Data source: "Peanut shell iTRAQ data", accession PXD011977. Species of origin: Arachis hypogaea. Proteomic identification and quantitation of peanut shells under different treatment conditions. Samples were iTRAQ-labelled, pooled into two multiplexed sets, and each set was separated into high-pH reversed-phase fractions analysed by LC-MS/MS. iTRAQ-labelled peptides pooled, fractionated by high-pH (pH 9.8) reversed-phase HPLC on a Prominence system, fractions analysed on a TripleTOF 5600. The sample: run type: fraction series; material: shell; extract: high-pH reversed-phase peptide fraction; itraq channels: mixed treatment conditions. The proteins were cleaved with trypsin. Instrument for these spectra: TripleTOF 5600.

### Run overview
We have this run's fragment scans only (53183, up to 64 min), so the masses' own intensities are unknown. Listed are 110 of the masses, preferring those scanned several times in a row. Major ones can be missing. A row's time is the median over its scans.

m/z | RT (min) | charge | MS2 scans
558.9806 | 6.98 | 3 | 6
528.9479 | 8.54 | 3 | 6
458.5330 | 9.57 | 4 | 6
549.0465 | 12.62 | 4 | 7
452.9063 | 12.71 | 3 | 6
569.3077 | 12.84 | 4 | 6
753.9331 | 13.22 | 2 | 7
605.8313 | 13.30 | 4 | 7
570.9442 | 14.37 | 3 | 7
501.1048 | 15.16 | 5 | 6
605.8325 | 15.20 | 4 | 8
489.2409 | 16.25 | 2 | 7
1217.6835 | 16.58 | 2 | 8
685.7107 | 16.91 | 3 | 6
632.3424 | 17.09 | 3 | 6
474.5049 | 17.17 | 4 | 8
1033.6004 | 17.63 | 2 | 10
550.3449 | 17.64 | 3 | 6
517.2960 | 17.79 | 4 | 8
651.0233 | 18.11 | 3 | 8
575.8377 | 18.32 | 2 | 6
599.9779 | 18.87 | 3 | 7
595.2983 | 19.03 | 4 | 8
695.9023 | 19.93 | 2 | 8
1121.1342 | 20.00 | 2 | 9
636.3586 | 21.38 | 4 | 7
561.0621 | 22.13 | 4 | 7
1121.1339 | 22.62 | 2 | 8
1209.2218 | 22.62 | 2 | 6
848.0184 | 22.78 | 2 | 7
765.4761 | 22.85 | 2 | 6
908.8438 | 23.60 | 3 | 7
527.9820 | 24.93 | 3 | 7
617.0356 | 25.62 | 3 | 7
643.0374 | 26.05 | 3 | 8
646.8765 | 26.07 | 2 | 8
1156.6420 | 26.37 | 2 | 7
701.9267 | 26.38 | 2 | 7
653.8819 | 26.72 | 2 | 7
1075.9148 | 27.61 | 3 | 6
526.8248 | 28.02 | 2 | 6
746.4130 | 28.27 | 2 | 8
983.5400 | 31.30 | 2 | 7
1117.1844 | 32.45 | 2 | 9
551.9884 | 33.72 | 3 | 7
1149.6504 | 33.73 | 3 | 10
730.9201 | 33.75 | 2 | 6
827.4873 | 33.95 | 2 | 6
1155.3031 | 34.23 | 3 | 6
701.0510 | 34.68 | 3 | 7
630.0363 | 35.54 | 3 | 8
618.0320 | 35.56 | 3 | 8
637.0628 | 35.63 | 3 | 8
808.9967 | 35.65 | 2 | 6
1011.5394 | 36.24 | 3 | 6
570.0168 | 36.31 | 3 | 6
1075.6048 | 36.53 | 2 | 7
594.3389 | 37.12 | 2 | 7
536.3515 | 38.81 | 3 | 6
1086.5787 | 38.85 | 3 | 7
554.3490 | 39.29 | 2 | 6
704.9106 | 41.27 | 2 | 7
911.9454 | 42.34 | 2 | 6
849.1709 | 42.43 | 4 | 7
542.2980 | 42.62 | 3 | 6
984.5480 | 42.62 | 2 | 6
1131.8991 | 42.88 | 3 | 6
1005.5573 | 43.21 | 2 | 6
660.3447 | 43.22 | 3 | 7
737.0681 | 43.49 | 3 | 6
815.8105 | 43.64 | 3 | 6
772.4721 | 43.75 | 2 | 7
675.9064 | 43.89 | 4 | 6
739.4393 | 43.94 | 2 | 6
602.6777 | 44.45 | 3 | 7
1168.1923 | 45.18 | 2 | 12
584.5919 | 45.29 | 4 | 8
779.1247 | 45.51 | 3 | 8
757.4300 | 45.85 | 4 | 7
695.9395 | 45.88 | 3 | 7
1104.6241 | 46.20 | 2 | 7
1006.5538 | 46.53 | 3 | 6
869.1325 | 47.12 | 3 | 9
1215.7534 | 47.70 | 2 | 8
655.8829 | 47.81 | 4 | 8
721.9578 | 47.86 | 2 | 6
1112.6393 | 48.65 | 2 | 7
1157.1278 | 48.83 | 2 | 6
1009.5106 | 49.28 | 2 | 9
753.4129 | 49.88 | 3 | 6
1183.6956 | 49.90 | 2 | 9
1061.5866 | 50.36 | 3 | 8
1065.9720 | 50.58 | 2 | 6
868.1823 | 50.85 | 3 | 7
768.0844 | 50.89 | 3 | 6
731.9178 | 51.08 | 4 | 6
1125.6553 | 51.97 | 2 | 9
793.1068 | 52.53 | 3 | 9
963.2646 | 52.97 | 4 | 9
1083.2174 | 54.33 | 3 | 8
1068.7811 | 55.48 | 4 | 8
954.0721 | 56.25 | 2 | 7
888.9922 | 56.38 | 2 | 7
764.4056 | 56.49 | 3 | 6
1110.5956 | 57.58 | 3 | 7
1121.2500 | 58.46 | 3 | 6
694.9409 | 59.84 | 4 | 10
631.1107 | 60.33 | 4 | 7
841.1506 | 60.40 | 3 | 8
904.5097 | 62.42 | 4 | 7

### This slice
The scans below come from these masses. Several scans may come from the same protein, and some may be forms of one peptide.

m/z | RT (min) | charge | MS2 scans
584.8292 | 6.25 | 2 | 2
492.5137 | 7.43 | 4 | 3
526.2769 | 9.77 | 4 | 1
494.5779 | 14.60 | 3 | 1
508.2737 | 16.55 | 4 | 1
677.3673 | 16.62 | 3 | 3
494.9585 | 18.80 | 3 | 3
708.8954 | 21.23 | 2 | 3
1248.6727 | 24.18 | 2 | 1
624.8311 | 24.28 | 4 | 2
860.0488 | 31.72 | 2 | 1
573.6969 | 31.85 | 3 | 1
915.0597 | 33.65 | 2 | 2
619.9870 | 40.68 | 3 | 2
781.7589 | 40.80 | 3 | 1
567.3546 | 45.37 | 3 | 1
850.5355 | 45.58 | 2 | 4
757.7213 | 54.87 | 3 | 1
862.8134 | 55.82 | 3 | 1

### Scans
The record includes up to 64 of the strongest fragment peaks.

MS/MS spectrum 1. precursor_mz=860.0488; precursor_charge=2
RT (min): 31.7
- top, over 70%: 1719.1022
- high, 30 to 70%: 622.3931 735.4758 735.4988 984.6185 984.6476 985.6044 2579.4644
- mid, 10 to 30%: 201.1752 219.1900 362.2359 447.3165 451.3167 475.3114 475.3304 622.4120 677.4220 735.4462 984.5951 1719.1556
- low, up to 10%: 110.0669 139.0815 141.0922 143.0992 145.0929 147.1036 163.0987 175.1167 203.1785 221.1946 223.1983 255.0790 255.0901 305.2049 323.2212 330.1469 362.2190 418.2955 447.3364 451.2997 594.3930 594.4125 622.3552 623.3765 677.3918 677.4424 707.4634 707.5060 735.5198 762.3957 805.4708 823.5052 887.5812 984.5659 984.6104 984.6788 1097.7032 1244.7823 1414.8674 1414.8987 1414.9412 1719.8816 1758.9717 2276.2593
Candidates:
1. (itraq8)-GIFIPPLPEK(itraq8) (confidence 99%)
Source protein: PX domain-containing protein (Ahy_A02g005642, A0A445E7D1)
Explained peaks:
y(1)+: 451.3167
y(3)+: 677.4220
y(6)+: 984.6104
y(7)+: 1097.7032
y(8)+: 1244.7823
b(1)+: 362.2359
b(2)+: 475.3114
b(3)+: 622.3931
b(4)+: 735.4758
a(2)+: 447.3165
a(3)+: 594.3930

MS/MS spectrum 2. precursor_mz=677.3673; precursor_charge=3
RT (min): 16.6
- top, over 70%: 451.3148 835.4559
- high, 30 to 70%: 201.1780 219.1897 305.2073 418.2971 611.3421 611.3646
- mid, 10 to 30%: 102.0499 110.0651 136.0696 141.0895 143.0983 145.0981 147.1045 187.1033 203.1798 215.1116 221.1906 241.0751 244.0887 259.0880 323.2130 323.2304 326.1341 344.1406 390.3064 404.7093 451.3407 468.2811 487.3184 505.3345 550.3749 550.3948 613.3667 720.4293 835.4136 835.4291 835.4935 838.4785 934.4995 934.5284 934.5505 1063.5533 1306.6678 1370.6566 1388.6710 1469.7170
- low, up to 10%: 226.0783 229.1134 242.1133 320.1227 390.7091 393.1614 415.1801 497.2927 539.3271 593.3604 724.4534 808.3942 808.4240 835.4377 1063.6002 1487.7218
Candidates:
1. (itraq8)-ISSQDVEENIC(cam)K(itraq8) (confidence 99%)
Source protein: Small ribosomal subunit protein uS15 N-terminal domain-containing protein (Ahy_A01g002651, A0A445ER33)
Explained peaks:
y(1)+: 451.3148
y(2)+: 611.3421
y(4)+: 838.4785
b(1)+: 418.2971
b(2)+: 505.3345
b(4)+: 720.4293
b(5)+: 835.4377
b(6)+: 934.5284
b(7)+: 1063.5533
b(9)+: 1306.6678
b(2)-H2O+: 487.3184
a(1)+: 390.3064

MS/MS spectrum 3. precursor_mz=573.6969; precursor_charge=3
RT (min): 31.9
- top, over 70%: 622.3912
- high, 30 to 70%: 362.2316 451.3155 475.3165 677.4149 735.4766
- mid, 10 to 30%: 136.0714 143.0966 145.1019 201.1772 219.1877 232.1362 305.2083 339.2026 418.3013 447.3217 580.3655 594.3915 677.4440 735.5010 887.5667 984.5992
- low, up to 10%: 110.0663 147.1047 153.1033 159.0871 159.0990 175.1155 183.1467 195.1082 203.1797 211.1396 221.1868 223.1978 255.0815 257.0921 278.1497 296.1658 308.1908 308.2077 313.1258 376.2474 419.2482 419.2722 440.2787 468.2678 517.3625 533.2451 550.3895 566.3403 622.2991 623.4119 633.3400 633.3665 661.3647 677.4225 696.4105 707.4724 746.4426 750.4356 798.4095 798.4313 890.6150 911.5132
Same neutral mass as scan 1, in a different charge state and at about the same time. Recurring here: that scan's b(1)+, b(2)+, b(3)+, b(4)+, y(1)+, y(3)+ and y(6)+.
Candidates:
1. (itraq8)-GIFIPPLPEK(itraq8) (confidence 99%)
Source protein: PX domain-containing protein (Ahy_A02g005642, A0A445E7D1)
Explained peaks:
y(1)+: 451.3155
y(2)+: 580.3655
y(3)+: 677.4149
y(5)+: 887.5667
y(6)+: 984.5992
b(1)+: 362.2316
b(2)+: 475.3165
b(3)+: 622.3912
b(4)+: 735.4766
a(2)+: 447.3217
a(3)+: 594.3915
a(4)+: 707.4724

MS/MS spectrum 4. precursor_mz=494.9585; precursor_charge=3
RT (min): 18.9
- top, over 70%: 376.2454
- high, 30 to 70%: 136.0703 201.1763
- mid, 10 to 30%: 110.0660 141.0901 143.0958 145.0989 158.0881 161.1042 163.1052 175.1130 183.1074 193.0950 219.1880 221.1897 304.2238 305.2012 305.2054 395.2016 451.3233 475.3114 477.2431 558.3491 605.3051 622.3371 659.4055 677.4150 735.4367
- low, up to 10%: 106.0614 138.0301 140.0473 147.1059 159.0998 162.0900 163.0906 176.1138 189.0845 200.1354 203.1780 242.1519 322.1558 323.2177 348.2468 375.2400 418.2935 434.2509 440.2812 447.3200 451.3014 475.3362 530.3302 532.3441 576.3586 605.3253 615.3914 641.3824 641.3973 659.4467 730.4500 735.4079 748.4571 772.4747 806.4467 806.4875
Candidates:
1. (itraq8)-AVTTAIQVGYR (confidence 99%)
Source protein: NADP-dependent oxidoreductase domain-containing protein (Ahy_B02g060783, A0A445AJH5)
Explained peaks:
y(3)+: 395.2016
y(5)+: 622.3371
y(6)+: 735.4079
y(7)+: 806.4467
b(1)+: 376.2454
b(2)+: 475.3114
b(3)+: 576.3586
b(4)+: 677.4150
b(5)+: 748.4571
y(4)-NH3+: 477.2431
y(5)-NH3+: 605.3051
b(3)-H2O+: 558.3491
b(4)-H2O+: 659.4055
b(5)-H2O+: 730.4500
a(1)+: 348.2468
a(2)+: 447.3200

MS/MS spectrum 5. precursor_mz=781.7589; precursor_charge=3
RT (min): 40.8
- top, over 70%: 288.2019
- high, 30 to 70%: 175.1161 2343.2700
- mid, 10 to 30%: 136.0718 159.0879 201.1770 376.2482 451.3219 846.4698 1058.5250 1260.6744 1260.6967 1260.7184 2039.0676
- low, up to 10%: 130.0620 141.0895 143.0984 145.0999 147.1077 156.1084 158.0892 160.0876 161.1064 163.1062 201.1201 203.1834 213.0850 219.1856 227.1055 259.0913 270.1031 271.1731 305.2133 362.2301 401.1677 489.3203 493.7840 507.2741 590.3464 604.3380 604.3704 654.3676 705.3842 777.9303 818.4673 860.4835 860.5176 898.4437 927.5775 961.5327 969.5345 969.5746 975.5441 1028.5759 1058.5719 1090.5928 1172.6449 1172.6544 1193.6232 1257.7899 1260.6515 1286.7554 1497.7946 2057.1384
Candidates:
1. (itraq8)-AIDRPEWLPDGWTVDIR (confidence 99%)
Source protein: MBD domain-containing protein (Ahy_B03g064032, A0A444ZYI7)
Explained peaks:
y(1)+: 175.1161
y(2)+: 288.2019
y(9)+: 1058.5250
b(1)+: 376.2482
b(3)+: 604.3704
b(6)++: 493.7840
b(7)+: 1172.6449
b(10)+: 1497.7946
y(2)-NH3+: 271.1731
b(6)-NH3+: 969.5345
cleaved tag: 305.2133

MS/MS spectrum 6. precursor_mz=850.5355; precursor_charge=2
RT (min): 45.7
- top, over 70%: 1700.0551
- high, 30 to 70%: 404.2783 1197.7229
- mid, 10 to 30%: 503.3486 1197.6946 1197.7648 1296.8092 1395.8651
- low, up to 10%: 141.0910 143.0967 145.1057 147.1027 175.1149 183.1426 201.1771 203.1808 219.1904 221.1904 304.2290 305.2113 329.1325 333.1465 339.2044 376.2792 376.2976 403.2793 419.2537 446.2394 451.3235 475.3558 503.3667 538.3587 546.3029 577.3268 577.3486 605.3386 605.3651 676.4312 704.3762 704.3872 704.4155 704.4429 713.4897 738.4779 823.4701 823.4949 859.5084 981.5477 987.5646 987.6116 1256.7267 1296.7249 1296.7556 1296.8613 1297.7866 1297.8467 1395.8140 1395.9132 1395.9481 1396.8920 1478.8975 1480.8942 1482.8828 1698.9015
Candidates:
1. (itraq8)-VVPIQSLLQSVGR (confidence 90%)
Source protein: non-reducing end alpha-L-arabinofuranosidase (Ahy_A06g028806, A0A445CRN7)
Explained peaks:
y(5)+: 546.3029
y(8)+: 859.5084
y(9)+: 987.5646
y(11)+: 1197.6946
y(12)+: 1296.7556
b(1)+: 404.2783
b(2)+: 503.3486
b(4)+: 713.4897
a(1)+: 376.2792
a(2)+: 475.3558
PIQ internal: 339.2044
cleaved tag: 305.2113

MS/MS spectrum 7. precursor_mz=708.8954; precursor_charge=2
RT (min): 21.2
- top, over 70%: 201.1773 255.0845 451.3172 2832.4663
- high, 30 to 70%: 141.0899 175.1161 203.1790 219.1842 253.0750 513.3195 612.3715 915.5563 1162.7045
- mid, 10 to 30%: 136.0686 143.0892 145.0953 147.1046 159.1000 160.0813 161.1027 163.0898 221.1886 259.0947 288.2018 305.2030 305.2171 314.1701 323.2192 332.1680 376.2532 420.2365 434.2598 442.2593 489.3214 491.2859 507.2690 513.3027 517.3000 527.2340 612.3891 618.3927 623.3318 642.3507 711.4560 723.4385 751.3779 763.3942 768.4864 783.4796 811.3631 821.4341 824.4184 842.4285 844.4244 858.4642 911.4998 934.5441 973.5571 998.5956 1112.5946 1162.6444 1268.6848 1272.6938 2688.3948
Candidates: none found

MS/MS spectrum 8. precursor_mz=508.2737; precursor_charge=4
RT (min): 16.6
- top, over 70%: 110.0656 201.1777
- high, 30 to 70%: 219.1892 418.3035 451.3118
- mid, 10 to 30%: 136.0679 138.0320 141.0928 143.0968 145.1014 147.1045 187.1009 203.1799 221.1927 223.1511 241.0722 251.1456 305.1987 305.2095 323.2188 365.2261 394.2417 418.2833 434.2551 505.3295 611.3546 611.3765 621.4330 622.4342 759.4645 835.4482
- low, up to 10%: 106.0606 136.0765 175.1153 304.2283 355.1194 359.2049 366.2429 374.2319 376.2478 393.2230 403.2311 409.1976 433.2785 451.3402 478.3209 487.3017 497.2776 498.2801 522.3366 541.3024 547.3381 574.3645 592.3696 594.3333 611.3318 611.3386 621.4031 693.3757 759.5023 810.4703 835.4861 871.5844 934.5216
The same neutral mass as scan 2, in a different charge state and at about the same time. Recurring here: that scan's b(1)+, b(2)+, b(5)+, b(6)+, y(1)+ and y(2)+.
Candidates:
1. (itraq8)-ISSQDVEENIC(cam)K(itraq8) (confidence 99%)
Source protein: Small ribosomal subunit protein uS15 N-terminal domain-containing protein (Ahy_A01g002651, A0A445ER33)
Explained peaks:
y(1)+: 451.3118
y(2)+: 611.3546
b(1)+: 418.3035
b(2)+: 505.3295
b(3)+: 592.3696
b(5)+: 835.4482
b(6)+: 934.5216
y(2)-NH3+: 594.3333
b(3)-H2O+: 574.3645

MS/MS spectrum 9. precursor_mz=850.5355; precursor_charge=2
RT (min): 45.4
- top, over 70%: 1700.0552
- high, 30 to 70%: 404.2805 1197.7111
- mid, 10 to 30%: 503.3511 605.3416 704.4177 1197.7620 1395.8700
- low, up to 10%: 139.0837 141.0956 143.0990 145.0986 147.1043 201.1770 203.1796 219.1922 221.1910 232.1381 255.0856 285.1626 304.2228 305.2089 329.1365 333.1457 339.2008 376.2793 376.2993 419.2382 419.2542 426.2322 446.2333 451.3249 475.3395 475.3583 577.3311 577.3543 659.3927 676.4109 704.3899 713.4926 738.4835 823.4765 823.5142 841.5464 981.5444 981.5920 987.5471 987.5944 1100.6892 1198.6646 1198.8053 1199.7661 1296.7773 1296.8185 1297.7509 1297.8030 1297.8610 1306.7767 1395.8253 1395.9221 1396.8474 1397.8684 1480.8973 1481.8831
The same precursor as scan 6 and at about the same time. The peaks in common include that scan's b(1)+, b(2)+, b(4)+, y(9)+, y(11)+ and y(12)+.
Candidates:
1. (itraq8)-VVPIQSLLQSVGR (confidence 99%)
Source protein: non-reducing end alpha-L-arabinofuranosidase (Ahy_A06g028806, A0A445CRN7)
Explained peaks:
y(2)+: 232.1381
y(6)+: 659.3927
y(9)+: 987.5471
y(11)+: 1197.7111
y(12)+: 1296.7773
b(1)+: 404.2805
b(2)+: 503.3511
b(4)+: 713.4926
b(5)+: 841.5464
a(1)+: 376.2793
a(2)+: 475.3583
PIQ internal: 339.2008

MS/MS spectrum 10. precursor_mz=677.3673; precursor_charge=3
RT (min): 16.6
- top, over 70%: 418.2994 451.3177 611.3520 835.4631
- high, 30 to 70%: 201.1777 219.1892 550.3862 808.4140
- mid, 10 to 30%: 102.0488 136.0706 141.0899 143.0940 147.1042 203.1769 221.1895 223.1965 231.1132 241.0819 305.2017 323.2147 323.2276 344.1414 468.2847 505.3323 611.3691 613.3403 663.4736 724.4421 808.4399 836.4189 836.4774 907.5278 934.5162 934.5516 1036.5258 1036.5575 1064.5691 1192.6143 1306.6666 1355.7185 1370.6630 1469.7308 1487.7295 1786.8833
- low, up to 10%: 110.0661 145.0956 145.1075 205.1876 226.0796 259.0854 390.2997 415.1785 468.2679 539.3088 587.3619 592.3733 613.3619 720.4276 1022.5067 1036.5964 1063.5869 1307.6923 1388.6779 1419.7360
Same precursor as scan 2 and at about the same time. Recurring here: scan 2's b(1)+, b(2)+, b(4)+, b(6)+, b(9)+, y(1)+ and y(2)+.
Candidates:
1. (itraq8)-ISSQDVEENIC(cam)K(itraq8) (confidence 99%)
Source protein: Small ribosomal subunit protein uS15 N-terminal domain-containing protein (Ahy_A01g002651, A0A445ER33)
Explained peaks:
y(1)+: 451.3177
y(2)+: 611.3520
y(3)+: 724.4421
b(1)+: 418.2994
b(2)+: 505.3323
b(3)+: 592.3733
b(4)+: 720.4276
b(5)+: 835.4631
b(6)+: 934.5162
b(8)+: 1192.6143
b(9)+: 1306.6666
b(10)+: 1419.7360
a(1)+: 390.2997

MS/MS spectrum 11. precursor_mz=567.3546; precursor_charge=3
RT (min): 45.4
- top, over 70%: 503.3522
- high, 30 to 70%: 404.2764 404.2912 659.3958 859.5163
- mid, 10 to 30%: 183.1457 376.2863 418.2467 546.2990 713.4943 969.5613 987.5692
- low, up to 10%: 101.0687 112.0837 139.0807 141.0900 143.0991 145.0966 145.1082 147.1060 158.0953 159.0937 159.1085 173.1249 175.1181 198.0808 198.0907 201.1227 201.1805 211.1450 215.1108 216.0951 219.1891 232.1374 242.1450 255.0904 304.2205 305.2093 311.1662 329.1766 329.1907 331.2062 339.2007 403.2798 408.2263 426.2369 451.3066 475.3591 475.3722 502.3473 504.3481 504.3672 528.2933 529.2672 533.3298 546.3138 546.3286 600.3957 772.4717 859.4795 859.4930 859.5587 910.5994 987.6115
Same neutral mass as scan 6, at another charge and at about the same time. Recurring here: that scan's b(1)+, b(2)+, b(4)+, y(5)+, y(8)+ and y(9)+.
Candidates:
1. (itraq8)-VVPIQSLLQSVGR (confidence 99%)
Source protein: non-reducing end alpha-L-arabinofuranosidase (Ahy_A06g028806, A0A445CRN7)
Explained peaks:
y(1)+: 175.1181
y(2)+: 232.1374
y(3)+: 331.2062
y(4)+: 418.2467
y(5)+: 546.2990
y(6)+: 659.3958
y(7)+: 772.4717
y(8)+: 859.4930
y(9)+: 987.5692
b(1)+: 404.2764
b(2)+: 503.3522
b(3)+: 600.3957
b(4)+: 713.4943
y(1)-NH3+: 158.0953
y(2)-NH3+: 215.1108
y(5)-H2O+: 528.2933
y(5)-NH3+: 529.2672
y(9)-H2O+: 969.5613
a(1)+: 376.2863
a(2)+: 475.3591
SL internal: 201.1227
PI internal: 211.1450
PIQ internal: 339.2007
PIQS internal: 426.2369

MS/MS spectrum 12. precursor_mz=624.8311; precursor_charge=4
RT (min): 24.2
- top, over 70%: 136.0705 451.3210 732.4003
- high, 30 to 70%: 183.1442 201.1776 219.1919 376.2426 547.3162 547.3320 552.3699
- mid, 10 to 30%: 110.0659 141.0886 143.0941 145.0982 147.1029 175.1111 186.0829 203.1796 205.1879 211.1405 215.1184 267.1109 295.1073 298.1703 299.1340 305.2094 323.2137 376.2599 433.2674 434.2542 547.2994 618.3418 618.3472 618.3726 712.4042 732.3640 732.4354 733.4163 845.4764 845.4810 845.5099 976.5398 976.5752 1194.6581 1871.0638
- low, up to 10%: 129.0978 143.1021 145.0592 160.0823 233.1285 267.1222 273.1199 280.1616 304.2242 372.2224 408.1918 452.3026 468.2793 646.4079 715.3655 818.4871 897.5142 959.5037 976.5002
Candidates:
1. (itraq8)-AGNANIMYYPLSGQC(cam)TK(itraq8) (confidence 99%)
Source protein: Glycoside hydrolase family 5 domain-containing protein (Ahy_A02g005385, A0A445E6U9)
Explained peaks:
y(1)+: 451.3210
y(2)+: 552.3699
y(3)+: 712.4042
y(8)+: 1194.6581
b(1)+: 376.2426
b(2)+: 433.2674
b(3)+: 547.3162
b(4)+: 618.3472
b(5)+: 732.4003
b(6)+: 845.4764
b(7)+: 976.5002
b(5)-NH3+: 715.3655
b(7)-NH3+: 959.5037
SGQ internal: 273.1199

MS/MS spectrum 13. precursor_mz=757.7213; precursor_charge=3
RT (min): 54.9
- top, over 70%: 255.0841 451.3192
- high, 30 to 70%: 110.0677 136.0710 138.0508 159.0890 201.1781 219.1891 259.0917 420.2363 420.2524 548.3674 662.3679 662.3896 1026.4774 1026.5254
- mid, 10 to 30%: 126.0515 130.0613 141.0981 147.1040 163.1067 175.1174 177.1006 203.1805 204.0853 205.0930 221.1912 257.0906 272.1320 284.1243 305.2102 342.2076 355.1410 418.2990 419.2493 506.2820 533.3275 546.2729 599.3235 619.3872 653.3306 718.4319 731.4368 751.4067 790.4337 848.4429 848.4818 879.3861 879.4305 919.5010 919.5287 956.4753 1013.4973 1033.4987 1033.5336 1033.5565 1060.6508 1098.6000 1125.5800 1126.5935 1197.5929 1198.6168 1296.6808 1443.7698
Candidates:
1. (itraq8)-DIEWANLVFGFEQENR (confidence 99%)
Source protein: Phospholipid scramblase (Ahy_B04g069229, A0A444ZC11)
Explained peaks:
y(1)+: 175.1174
y(4)+: 546.2729
y(7)+: 879.3861
y(8)+: 1026.4774
b(1)+: 420.2363
b(2)+: 533.3275
b(3)+: 662.3679
b(4)+: 848.4429
b(5)+: 919.5010
b(6)+: 1033.5336
y(2)-NH3+: 272.1320
imm. W: 159.0890

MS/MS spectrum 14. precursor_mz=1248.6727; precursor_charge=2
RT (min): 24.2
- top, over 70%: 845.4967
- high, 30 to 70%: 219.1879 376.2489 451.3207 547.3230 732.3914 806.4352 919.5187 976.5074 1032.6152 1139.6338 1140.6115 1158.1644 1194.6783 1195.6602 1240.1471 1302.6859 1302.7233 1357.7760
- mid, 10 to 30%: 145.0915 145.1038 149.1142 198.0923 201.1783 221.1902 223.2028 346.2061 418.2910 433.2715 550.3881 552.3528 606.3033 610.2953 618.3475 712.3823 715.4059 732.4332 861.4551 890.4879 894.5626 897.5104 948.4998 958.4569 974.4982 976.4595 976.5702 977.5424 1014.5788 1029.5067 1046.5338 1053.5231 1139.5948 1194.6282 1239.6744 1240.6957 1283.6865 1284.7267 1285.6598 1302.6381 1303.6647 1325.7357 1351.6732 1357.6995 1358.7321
Same neutral mass as scan 12, at another charge and at about the same time. Recurring here: scan 12's b(1)+, b(2)+, b(3)+, b(4)+, b(5)+, b(7)+ and y(1)+.
Candidates:
1. (itraq8)-AGNANIMYYPLSGQC(cam)TK(itraq8) (confidence 99%)
Source protein: Glycoside hydrolase family 5 domain-containing protein (Ahy_A02g005385, A0A445E6U9)
Explained peaks:
y(1)+: 451.3207
y(3)+: 712.3823
y(8)+: 1194.6282
y(9)+: 1357.6995
b(1)+: 376.2489
b(2)+: 433.2715
b(3)+: 547.3230
b(4)+: 618.3475
b(5)+: 732.3914
b(7)+: 976.5074
b(8)+: 1139.5948
b(9)+: 1302.6381
parent-NH3++: 1240.1471

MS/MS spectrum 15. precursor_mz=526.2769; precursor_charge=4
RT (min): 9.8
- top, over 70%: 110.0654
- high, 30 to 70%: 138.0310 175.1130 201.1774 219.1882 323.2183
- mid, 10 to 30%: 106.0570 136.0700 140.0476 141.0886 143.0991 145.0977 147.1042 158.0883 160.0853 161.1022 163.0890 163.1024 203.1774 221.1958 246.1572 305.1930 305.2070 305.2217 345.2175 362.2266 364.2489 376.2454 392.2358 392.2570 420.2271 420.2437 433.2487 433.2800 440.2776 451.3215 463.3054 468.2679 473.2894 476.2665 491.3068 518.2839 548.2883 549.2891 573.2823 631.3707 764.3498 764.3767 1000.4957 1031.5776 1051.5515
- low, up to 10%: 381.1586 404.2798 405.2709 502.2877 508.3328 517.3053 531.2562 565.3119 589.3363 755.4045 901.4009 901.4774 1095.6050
Candidates:
1. (itraq8)-SVHTEDDESLSLPGRR (confidence 60%)
2. another sequence or form (confidence 40%)
Source protein: Transglutaminase-like domain-containing protein (Ahy_B06g081199, A0A444YKC6), if the peptide is right
Explained peaks:
y(10)++: 565.3119
b(2)+: 491.3068
y(4)-NH3+: 468.2679
a(1)+: 364.2489

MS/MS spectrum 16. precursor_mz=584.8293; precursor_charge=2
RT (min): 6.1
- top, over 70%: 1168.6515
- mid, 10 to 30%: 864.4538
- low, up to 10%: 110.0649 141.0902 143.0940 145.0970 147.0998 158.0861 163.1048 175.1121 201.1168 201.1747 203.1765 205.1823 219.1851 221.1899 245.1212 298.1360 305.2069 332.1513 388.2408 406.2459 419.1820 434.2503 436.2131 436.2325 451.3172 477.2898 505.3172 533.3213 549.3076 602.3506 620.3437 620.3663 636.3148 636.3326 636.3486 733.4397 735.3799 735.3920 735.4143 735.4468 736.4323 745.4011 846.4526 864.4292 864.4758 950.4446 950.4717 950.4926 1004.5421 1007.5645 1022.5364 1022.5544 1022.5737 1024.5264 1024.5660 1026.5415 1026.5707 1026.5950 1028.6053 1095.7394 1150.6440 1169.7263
Candidates:
1. (itraq8)-EVSISSSR (confidence 90%)
Source protein: 4-alpha-glucanotransferase (Ahy_B06g083622, A0A444YQ95)
Explained peaks:
y(4)+: 436.2131
y(5)+: 549.3076
y(6)+: 636.3326
y(7)+: 735.3920
b(1)+: 434.2503
b(2)+: 533.3213
b(3)+: 620.3663
b(4)+: 733.4397
y(2)-NH3+: 245.1212
y(3)-NH3+: 332.1513
y(4)-NH3+: 419.1820
b(3)-H2O+: 602.3506
parent+: 1168.6515

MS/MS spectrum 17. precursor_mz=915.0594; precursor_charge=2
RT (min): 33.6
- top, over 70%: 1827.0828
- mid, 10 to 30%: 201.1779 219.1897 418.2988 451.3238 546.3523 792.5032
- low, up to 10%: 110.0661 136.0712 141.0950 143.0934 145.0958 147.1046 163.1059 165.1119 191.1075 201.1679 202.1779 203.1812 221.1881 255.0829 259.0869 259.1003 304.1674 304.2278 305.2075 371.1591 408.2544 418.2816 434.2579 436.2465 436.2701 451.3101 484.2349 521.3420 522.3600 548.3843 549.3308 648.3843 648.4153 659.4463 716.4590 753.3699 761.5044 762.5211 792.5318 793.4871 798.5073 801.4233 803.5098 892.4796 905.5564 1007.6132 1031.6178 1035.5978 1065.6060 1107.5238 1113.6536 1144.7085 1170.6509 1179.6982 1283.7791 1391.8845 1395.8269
Candidates:
1. (itraq8)-LQLGSIDLYAK(itraq8) (confidence 90%)
Source protein: Transglutaminase-like domain-containing protein (Ahy_B06g081199, A0A444YKC6)
Explained peaks:
y(1)+: 451.3238
y(2)+: 522.3600
y(4)+: 798.5073
y(7)+: 1113.6536
y(8)+: 1170.6509
y(9)+: 1283.7791
b(1)+: 418.2988
b(2)+: 546.3523
b(3)+: 659.4463
b(4)+: 716.4590
b(5)+: 803.5098
b(7)+: 1031.6178
b(8)+: 1144.7085

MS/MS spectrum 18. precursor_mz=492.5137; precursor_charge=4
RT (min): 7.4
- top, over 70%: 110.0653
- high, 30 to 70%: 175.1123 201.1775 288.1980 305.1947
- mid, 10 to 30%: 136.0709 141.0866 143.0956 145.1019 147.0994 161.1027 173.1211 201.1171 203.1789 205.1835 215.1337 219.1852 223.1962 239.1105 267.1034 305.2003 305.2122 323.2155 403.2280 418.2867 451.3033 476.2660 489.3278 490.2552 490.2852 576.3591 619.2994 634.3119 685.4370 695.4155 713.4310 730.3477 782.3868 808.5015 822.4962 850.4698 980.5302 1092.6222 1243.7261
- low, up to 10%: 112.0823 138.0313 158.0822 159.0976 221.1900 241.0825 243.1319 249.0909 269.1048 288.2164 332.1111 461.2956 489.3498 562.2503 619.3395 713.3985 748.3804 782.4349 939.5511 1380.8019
Candidates:
1. (itraq8)-IASHHELQQSEDLR (confidence 99%)
Source protein: PX domain-containing protein (Ahy_A02g005642, A0A445E7D1)
Explained peaks:
y(2)+: 288.1980
y(3)+: 403.2280
y(5)+: 619.2994
b(1)+: 418.2867
b(2)+: 489.3278
b(3)+: 576.3591
b(4)+: 713.4310
b(5)+: 850.4698
b(6)++: 490.2552
b(7)+: 1092.6222
y(6)-NH3+: 730.3477
b(4)-H2O+: 695.4155
cleaved tag: 305.2122

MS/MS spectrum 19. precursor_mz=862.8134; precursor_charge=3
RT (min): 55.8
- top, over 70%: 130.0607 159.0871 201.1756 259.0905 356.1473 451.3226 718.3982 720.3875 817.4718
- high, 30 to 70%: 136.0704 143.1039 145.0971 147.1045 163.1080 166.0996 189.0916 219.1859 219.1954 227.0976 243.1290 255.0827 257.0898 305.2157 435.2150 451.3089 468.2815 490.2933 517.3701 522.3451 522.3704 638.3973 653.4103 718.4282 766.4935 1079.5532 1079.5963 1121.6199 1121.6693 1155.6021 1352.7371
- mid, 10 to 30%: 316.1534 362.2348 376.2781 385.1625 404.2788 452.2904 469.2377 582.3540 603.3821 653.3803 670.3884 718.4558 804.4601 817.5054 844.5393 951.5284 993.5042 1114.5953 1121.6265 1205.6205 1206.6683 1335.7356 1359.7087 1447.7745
Candidates:
1. (itraq8)-ANLDVFDWSIPEELMAK(itraq8) (confidence 99%)
Source protein: NADP-dependent oxidoreductase domain-containing protein (Ahy_B02g060783, A0A445AJH5)
Explained peaks:
y(1)+: 451.3226
y(2)+: 522.3451
y(4)+: 766.4935
y(7)+: 1121.6199
b(2)+: 490.2933
b(3)+: 603.3821
b(4)+: 718.3982
b(5)+: 817.4718
b(7)+: 1079.5532
b(10)-H2O+: 1447.7745
cleaved tag: 305.2157

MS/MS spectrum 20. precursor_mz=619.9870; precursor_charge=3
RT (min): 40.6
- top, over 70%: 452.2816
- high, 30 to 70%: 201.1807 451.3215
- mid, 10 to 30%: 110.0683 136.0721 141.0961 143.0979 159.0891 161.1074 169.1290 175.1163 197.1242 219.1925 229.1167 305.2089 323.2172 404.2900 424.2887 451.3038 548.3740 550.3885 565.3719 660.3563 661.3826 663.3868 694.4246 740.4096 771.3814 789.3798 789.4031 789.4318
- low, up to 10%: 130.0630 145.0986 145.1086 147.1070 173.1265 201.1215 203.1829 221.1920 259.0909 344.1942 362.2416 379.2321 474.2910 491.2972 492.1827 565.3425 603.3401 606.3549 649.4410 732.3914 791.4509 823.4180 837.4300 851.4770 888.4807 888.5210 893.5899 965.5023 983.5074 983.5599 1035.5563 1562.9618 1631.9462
Candidates:
1. (itraq8)-FPGGC(cam)FVEGEWLR (confidence 99%)
Source protein: non-reducing end alpha-L-arabinofuranosidase (Ahy_A06g028806, A0A445CRN7)
Explained peaks:
y(1)+: 175.1163
y(3)+: 474.2910
y(4)+: 603.3401
y(5)+: 660.3563
y(6)+: 789.3798
y(7)+: 888.4807
b(1)+: 452.2816
b(3)+: 606.3549
b(4)+: 663.3868
b(5)+: 823.4180
y(6)-H2O+: 771.3814
a(1)+: 424.2887
imm. W: 159.0891

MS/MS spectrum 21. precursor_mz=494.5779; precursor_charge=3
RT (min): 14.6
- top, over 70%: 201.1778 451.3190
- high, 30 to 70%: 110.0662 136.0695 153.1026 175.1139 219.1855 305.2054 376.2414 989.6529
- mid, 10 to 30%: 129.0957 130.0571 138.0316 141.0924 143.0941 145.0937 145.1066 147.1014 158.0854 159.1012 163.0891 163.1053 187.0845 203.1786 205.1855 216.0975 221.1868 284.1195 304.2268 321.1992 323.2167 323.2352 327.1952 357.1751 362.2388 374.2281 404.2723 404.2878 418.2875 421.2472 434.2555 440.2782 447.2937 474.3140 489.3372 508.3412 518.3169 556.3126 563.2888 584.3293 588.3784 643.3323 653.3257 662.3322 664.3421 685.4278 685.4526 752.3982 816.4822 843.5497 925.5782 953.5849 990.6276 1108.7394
Candidates: unidentified

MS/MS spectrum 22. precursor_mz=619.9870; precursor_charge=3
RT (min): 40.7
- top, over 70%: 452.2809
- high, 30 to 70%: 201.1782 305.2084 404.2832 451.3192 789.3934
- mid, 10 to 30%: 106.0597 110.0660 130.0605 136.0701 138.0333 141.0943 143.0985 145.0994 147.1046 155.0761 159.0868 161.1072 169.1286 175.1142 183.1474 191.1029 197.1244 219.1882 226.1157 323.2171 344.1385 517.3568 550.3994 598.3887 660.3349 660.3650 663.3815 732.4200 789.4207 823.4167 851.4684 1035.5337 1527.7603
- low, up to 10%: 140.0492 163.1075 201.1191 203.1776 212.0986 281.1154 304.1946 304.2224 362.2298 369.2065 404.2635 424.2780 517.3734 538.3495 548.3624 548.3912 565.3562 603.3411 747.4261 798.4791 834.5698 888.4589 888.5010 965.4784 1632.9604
The same precursor as scan 20 and at about the same time. The peaks in common include that scan's b(1)+, b(4)+, b(5)+ and y(6)+.
Candidates:
1. (itraq8)-FPGGC(cam)FVEGEWLR (confidence 99%)
Source protein: non-reducing end alpha-L-arabinofuranosidase (Ahy_A06g028806, A0A445CRN7)
Explained peaks:
y(5)+: 660.3349
y(6)+: 789.3934
y(7)+: 888.4589
y(8)+: 1035.5337
b(1)+: 452.2809
b(4)+: 663.3815
b(5)+: 823.4167
a(1)+: 424.2780

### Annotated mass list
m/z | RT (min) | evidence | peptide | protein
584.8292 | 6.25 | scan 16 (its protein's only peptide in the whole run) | (itraq8)-EVSISSSR | 4-alpha-glucanotransferase (A0A444YQ95) (rests on one peptide)
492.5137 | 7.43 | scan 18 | (itraq8)-IASHHELQQSEDLR | PX domain-containing protein (A0A445E7D1)
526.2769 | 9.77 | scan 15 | (itraq8)-SVHTEDDESLSLPGRR (uncertain) | Transglutaminase-like domain-containing protein (A0A444YKC6), if the peptide is right
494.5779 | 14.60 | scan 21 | unassigned | -
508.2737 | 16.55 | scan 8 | (itraq8)-ISSQDVEENIC(cam)K(itraq8) | Small ribosomal subunit protein uS15 N-terminal domain-containing protein (A0A445ER33)
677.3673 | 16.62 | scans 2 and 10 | (itraq8)-ISSQDVEENIC(cam)K(itraq8) | Small ribosomal subunit protein uS15 N-terminal domain-containing protein (A0A445ER33)
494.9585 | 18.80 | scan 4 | (itraq8)-AVTTAIQVGYR | NADP-dependent oxidoreductase domain-containing protein (A0A445AJH5)
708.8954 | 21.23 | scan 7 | unassigned | -
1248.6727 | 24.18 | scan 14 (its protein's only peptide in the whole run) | (itraq8)-AGNANIMYYPLSGQC(cam)TK(itraq8) | Glycoside hydrolase family 5 domain-containing protein (A0A445E6U9) (rests on one peptide)
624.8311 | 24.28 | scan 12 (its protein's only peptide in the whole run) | (itraq8)-AGNANIMYYPLSGQC(cam)TK(itraq8) | Glycoside hydrolase family 5 domain-containing protein (A0A445E6U9) (rests on one peptide)
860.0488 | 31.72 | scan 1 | (itraq8)-GIFIPPLPEK(itraq8) | PX domain-containing protein (A0A445E7D1)
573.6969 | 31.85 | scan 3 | (itraq8)-GIFIPPLPEK(itraq8) | PX domain-containing protein (A0A445E7D1)
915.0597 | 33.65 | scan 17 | (itraq8)-LQLGSIDLYAK(itraq8) | Transglutaminase-like domain-containing protein (A0A444YKC6)
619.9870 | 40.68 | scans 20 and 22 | (itraq8)-FPGGC(cam)FVEGEWLR | non-reducing end alpha-L-arabinofuranosidase (A0A445CRN7)
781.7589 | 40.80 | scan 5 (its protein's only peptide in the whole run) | (itraq8)-AIDRPEWLPDGWTVDIR | MBD domain-containing protein (A0A444ZYI7) (rests on one peptide)
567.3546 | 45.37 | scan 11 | (itraq8)-VVPIQSLLQSVGR | non-reducing end alpha-L-arabinofuranosidase (A0A445CRN7)
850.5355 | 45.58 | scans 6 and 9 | (itraq8)-VVPIQSLLQSVGR | non-reducing end alpha-L-arabinofuranosidase (A0A445CRN7)
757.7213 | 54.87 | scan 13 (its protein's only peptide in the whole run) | (itraq8)-DIEWANLVFGFEQENR | Phospholipid scramblase (A0A444ZC11) (rests on one peptide)
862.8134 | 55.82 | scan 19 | (itraq8)-ANLDVFDWSIPEELMAK(itraq8) | NADP-dependent oxidoreductase domain-containing protein (A0A445AJH5)

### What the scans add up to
- Scans 1, 3 and 18: 2 peptides of PX domain-containing protein (Ahy_A02g005642, A0A445E7D1). These scans cover residues 96-105 and 145-158 of its 431 residues.
- Scans 4 and 19: 2 peptides of NADP-dependent oxidoreductase domain-containing protein (Ahy_B02g060783, A0A445AJH5). These scans cover residues 63-73 and 292-308 of its 342 residues.
- Scans 6, 9, 11, 20 and 22: 2 peptides of non-reducing end alpha-L-arabinofuranosidase (Ahy_A06g028806, A0A445CRN7). These scans cover residues 260-272 and 625-637 of its 673 residues.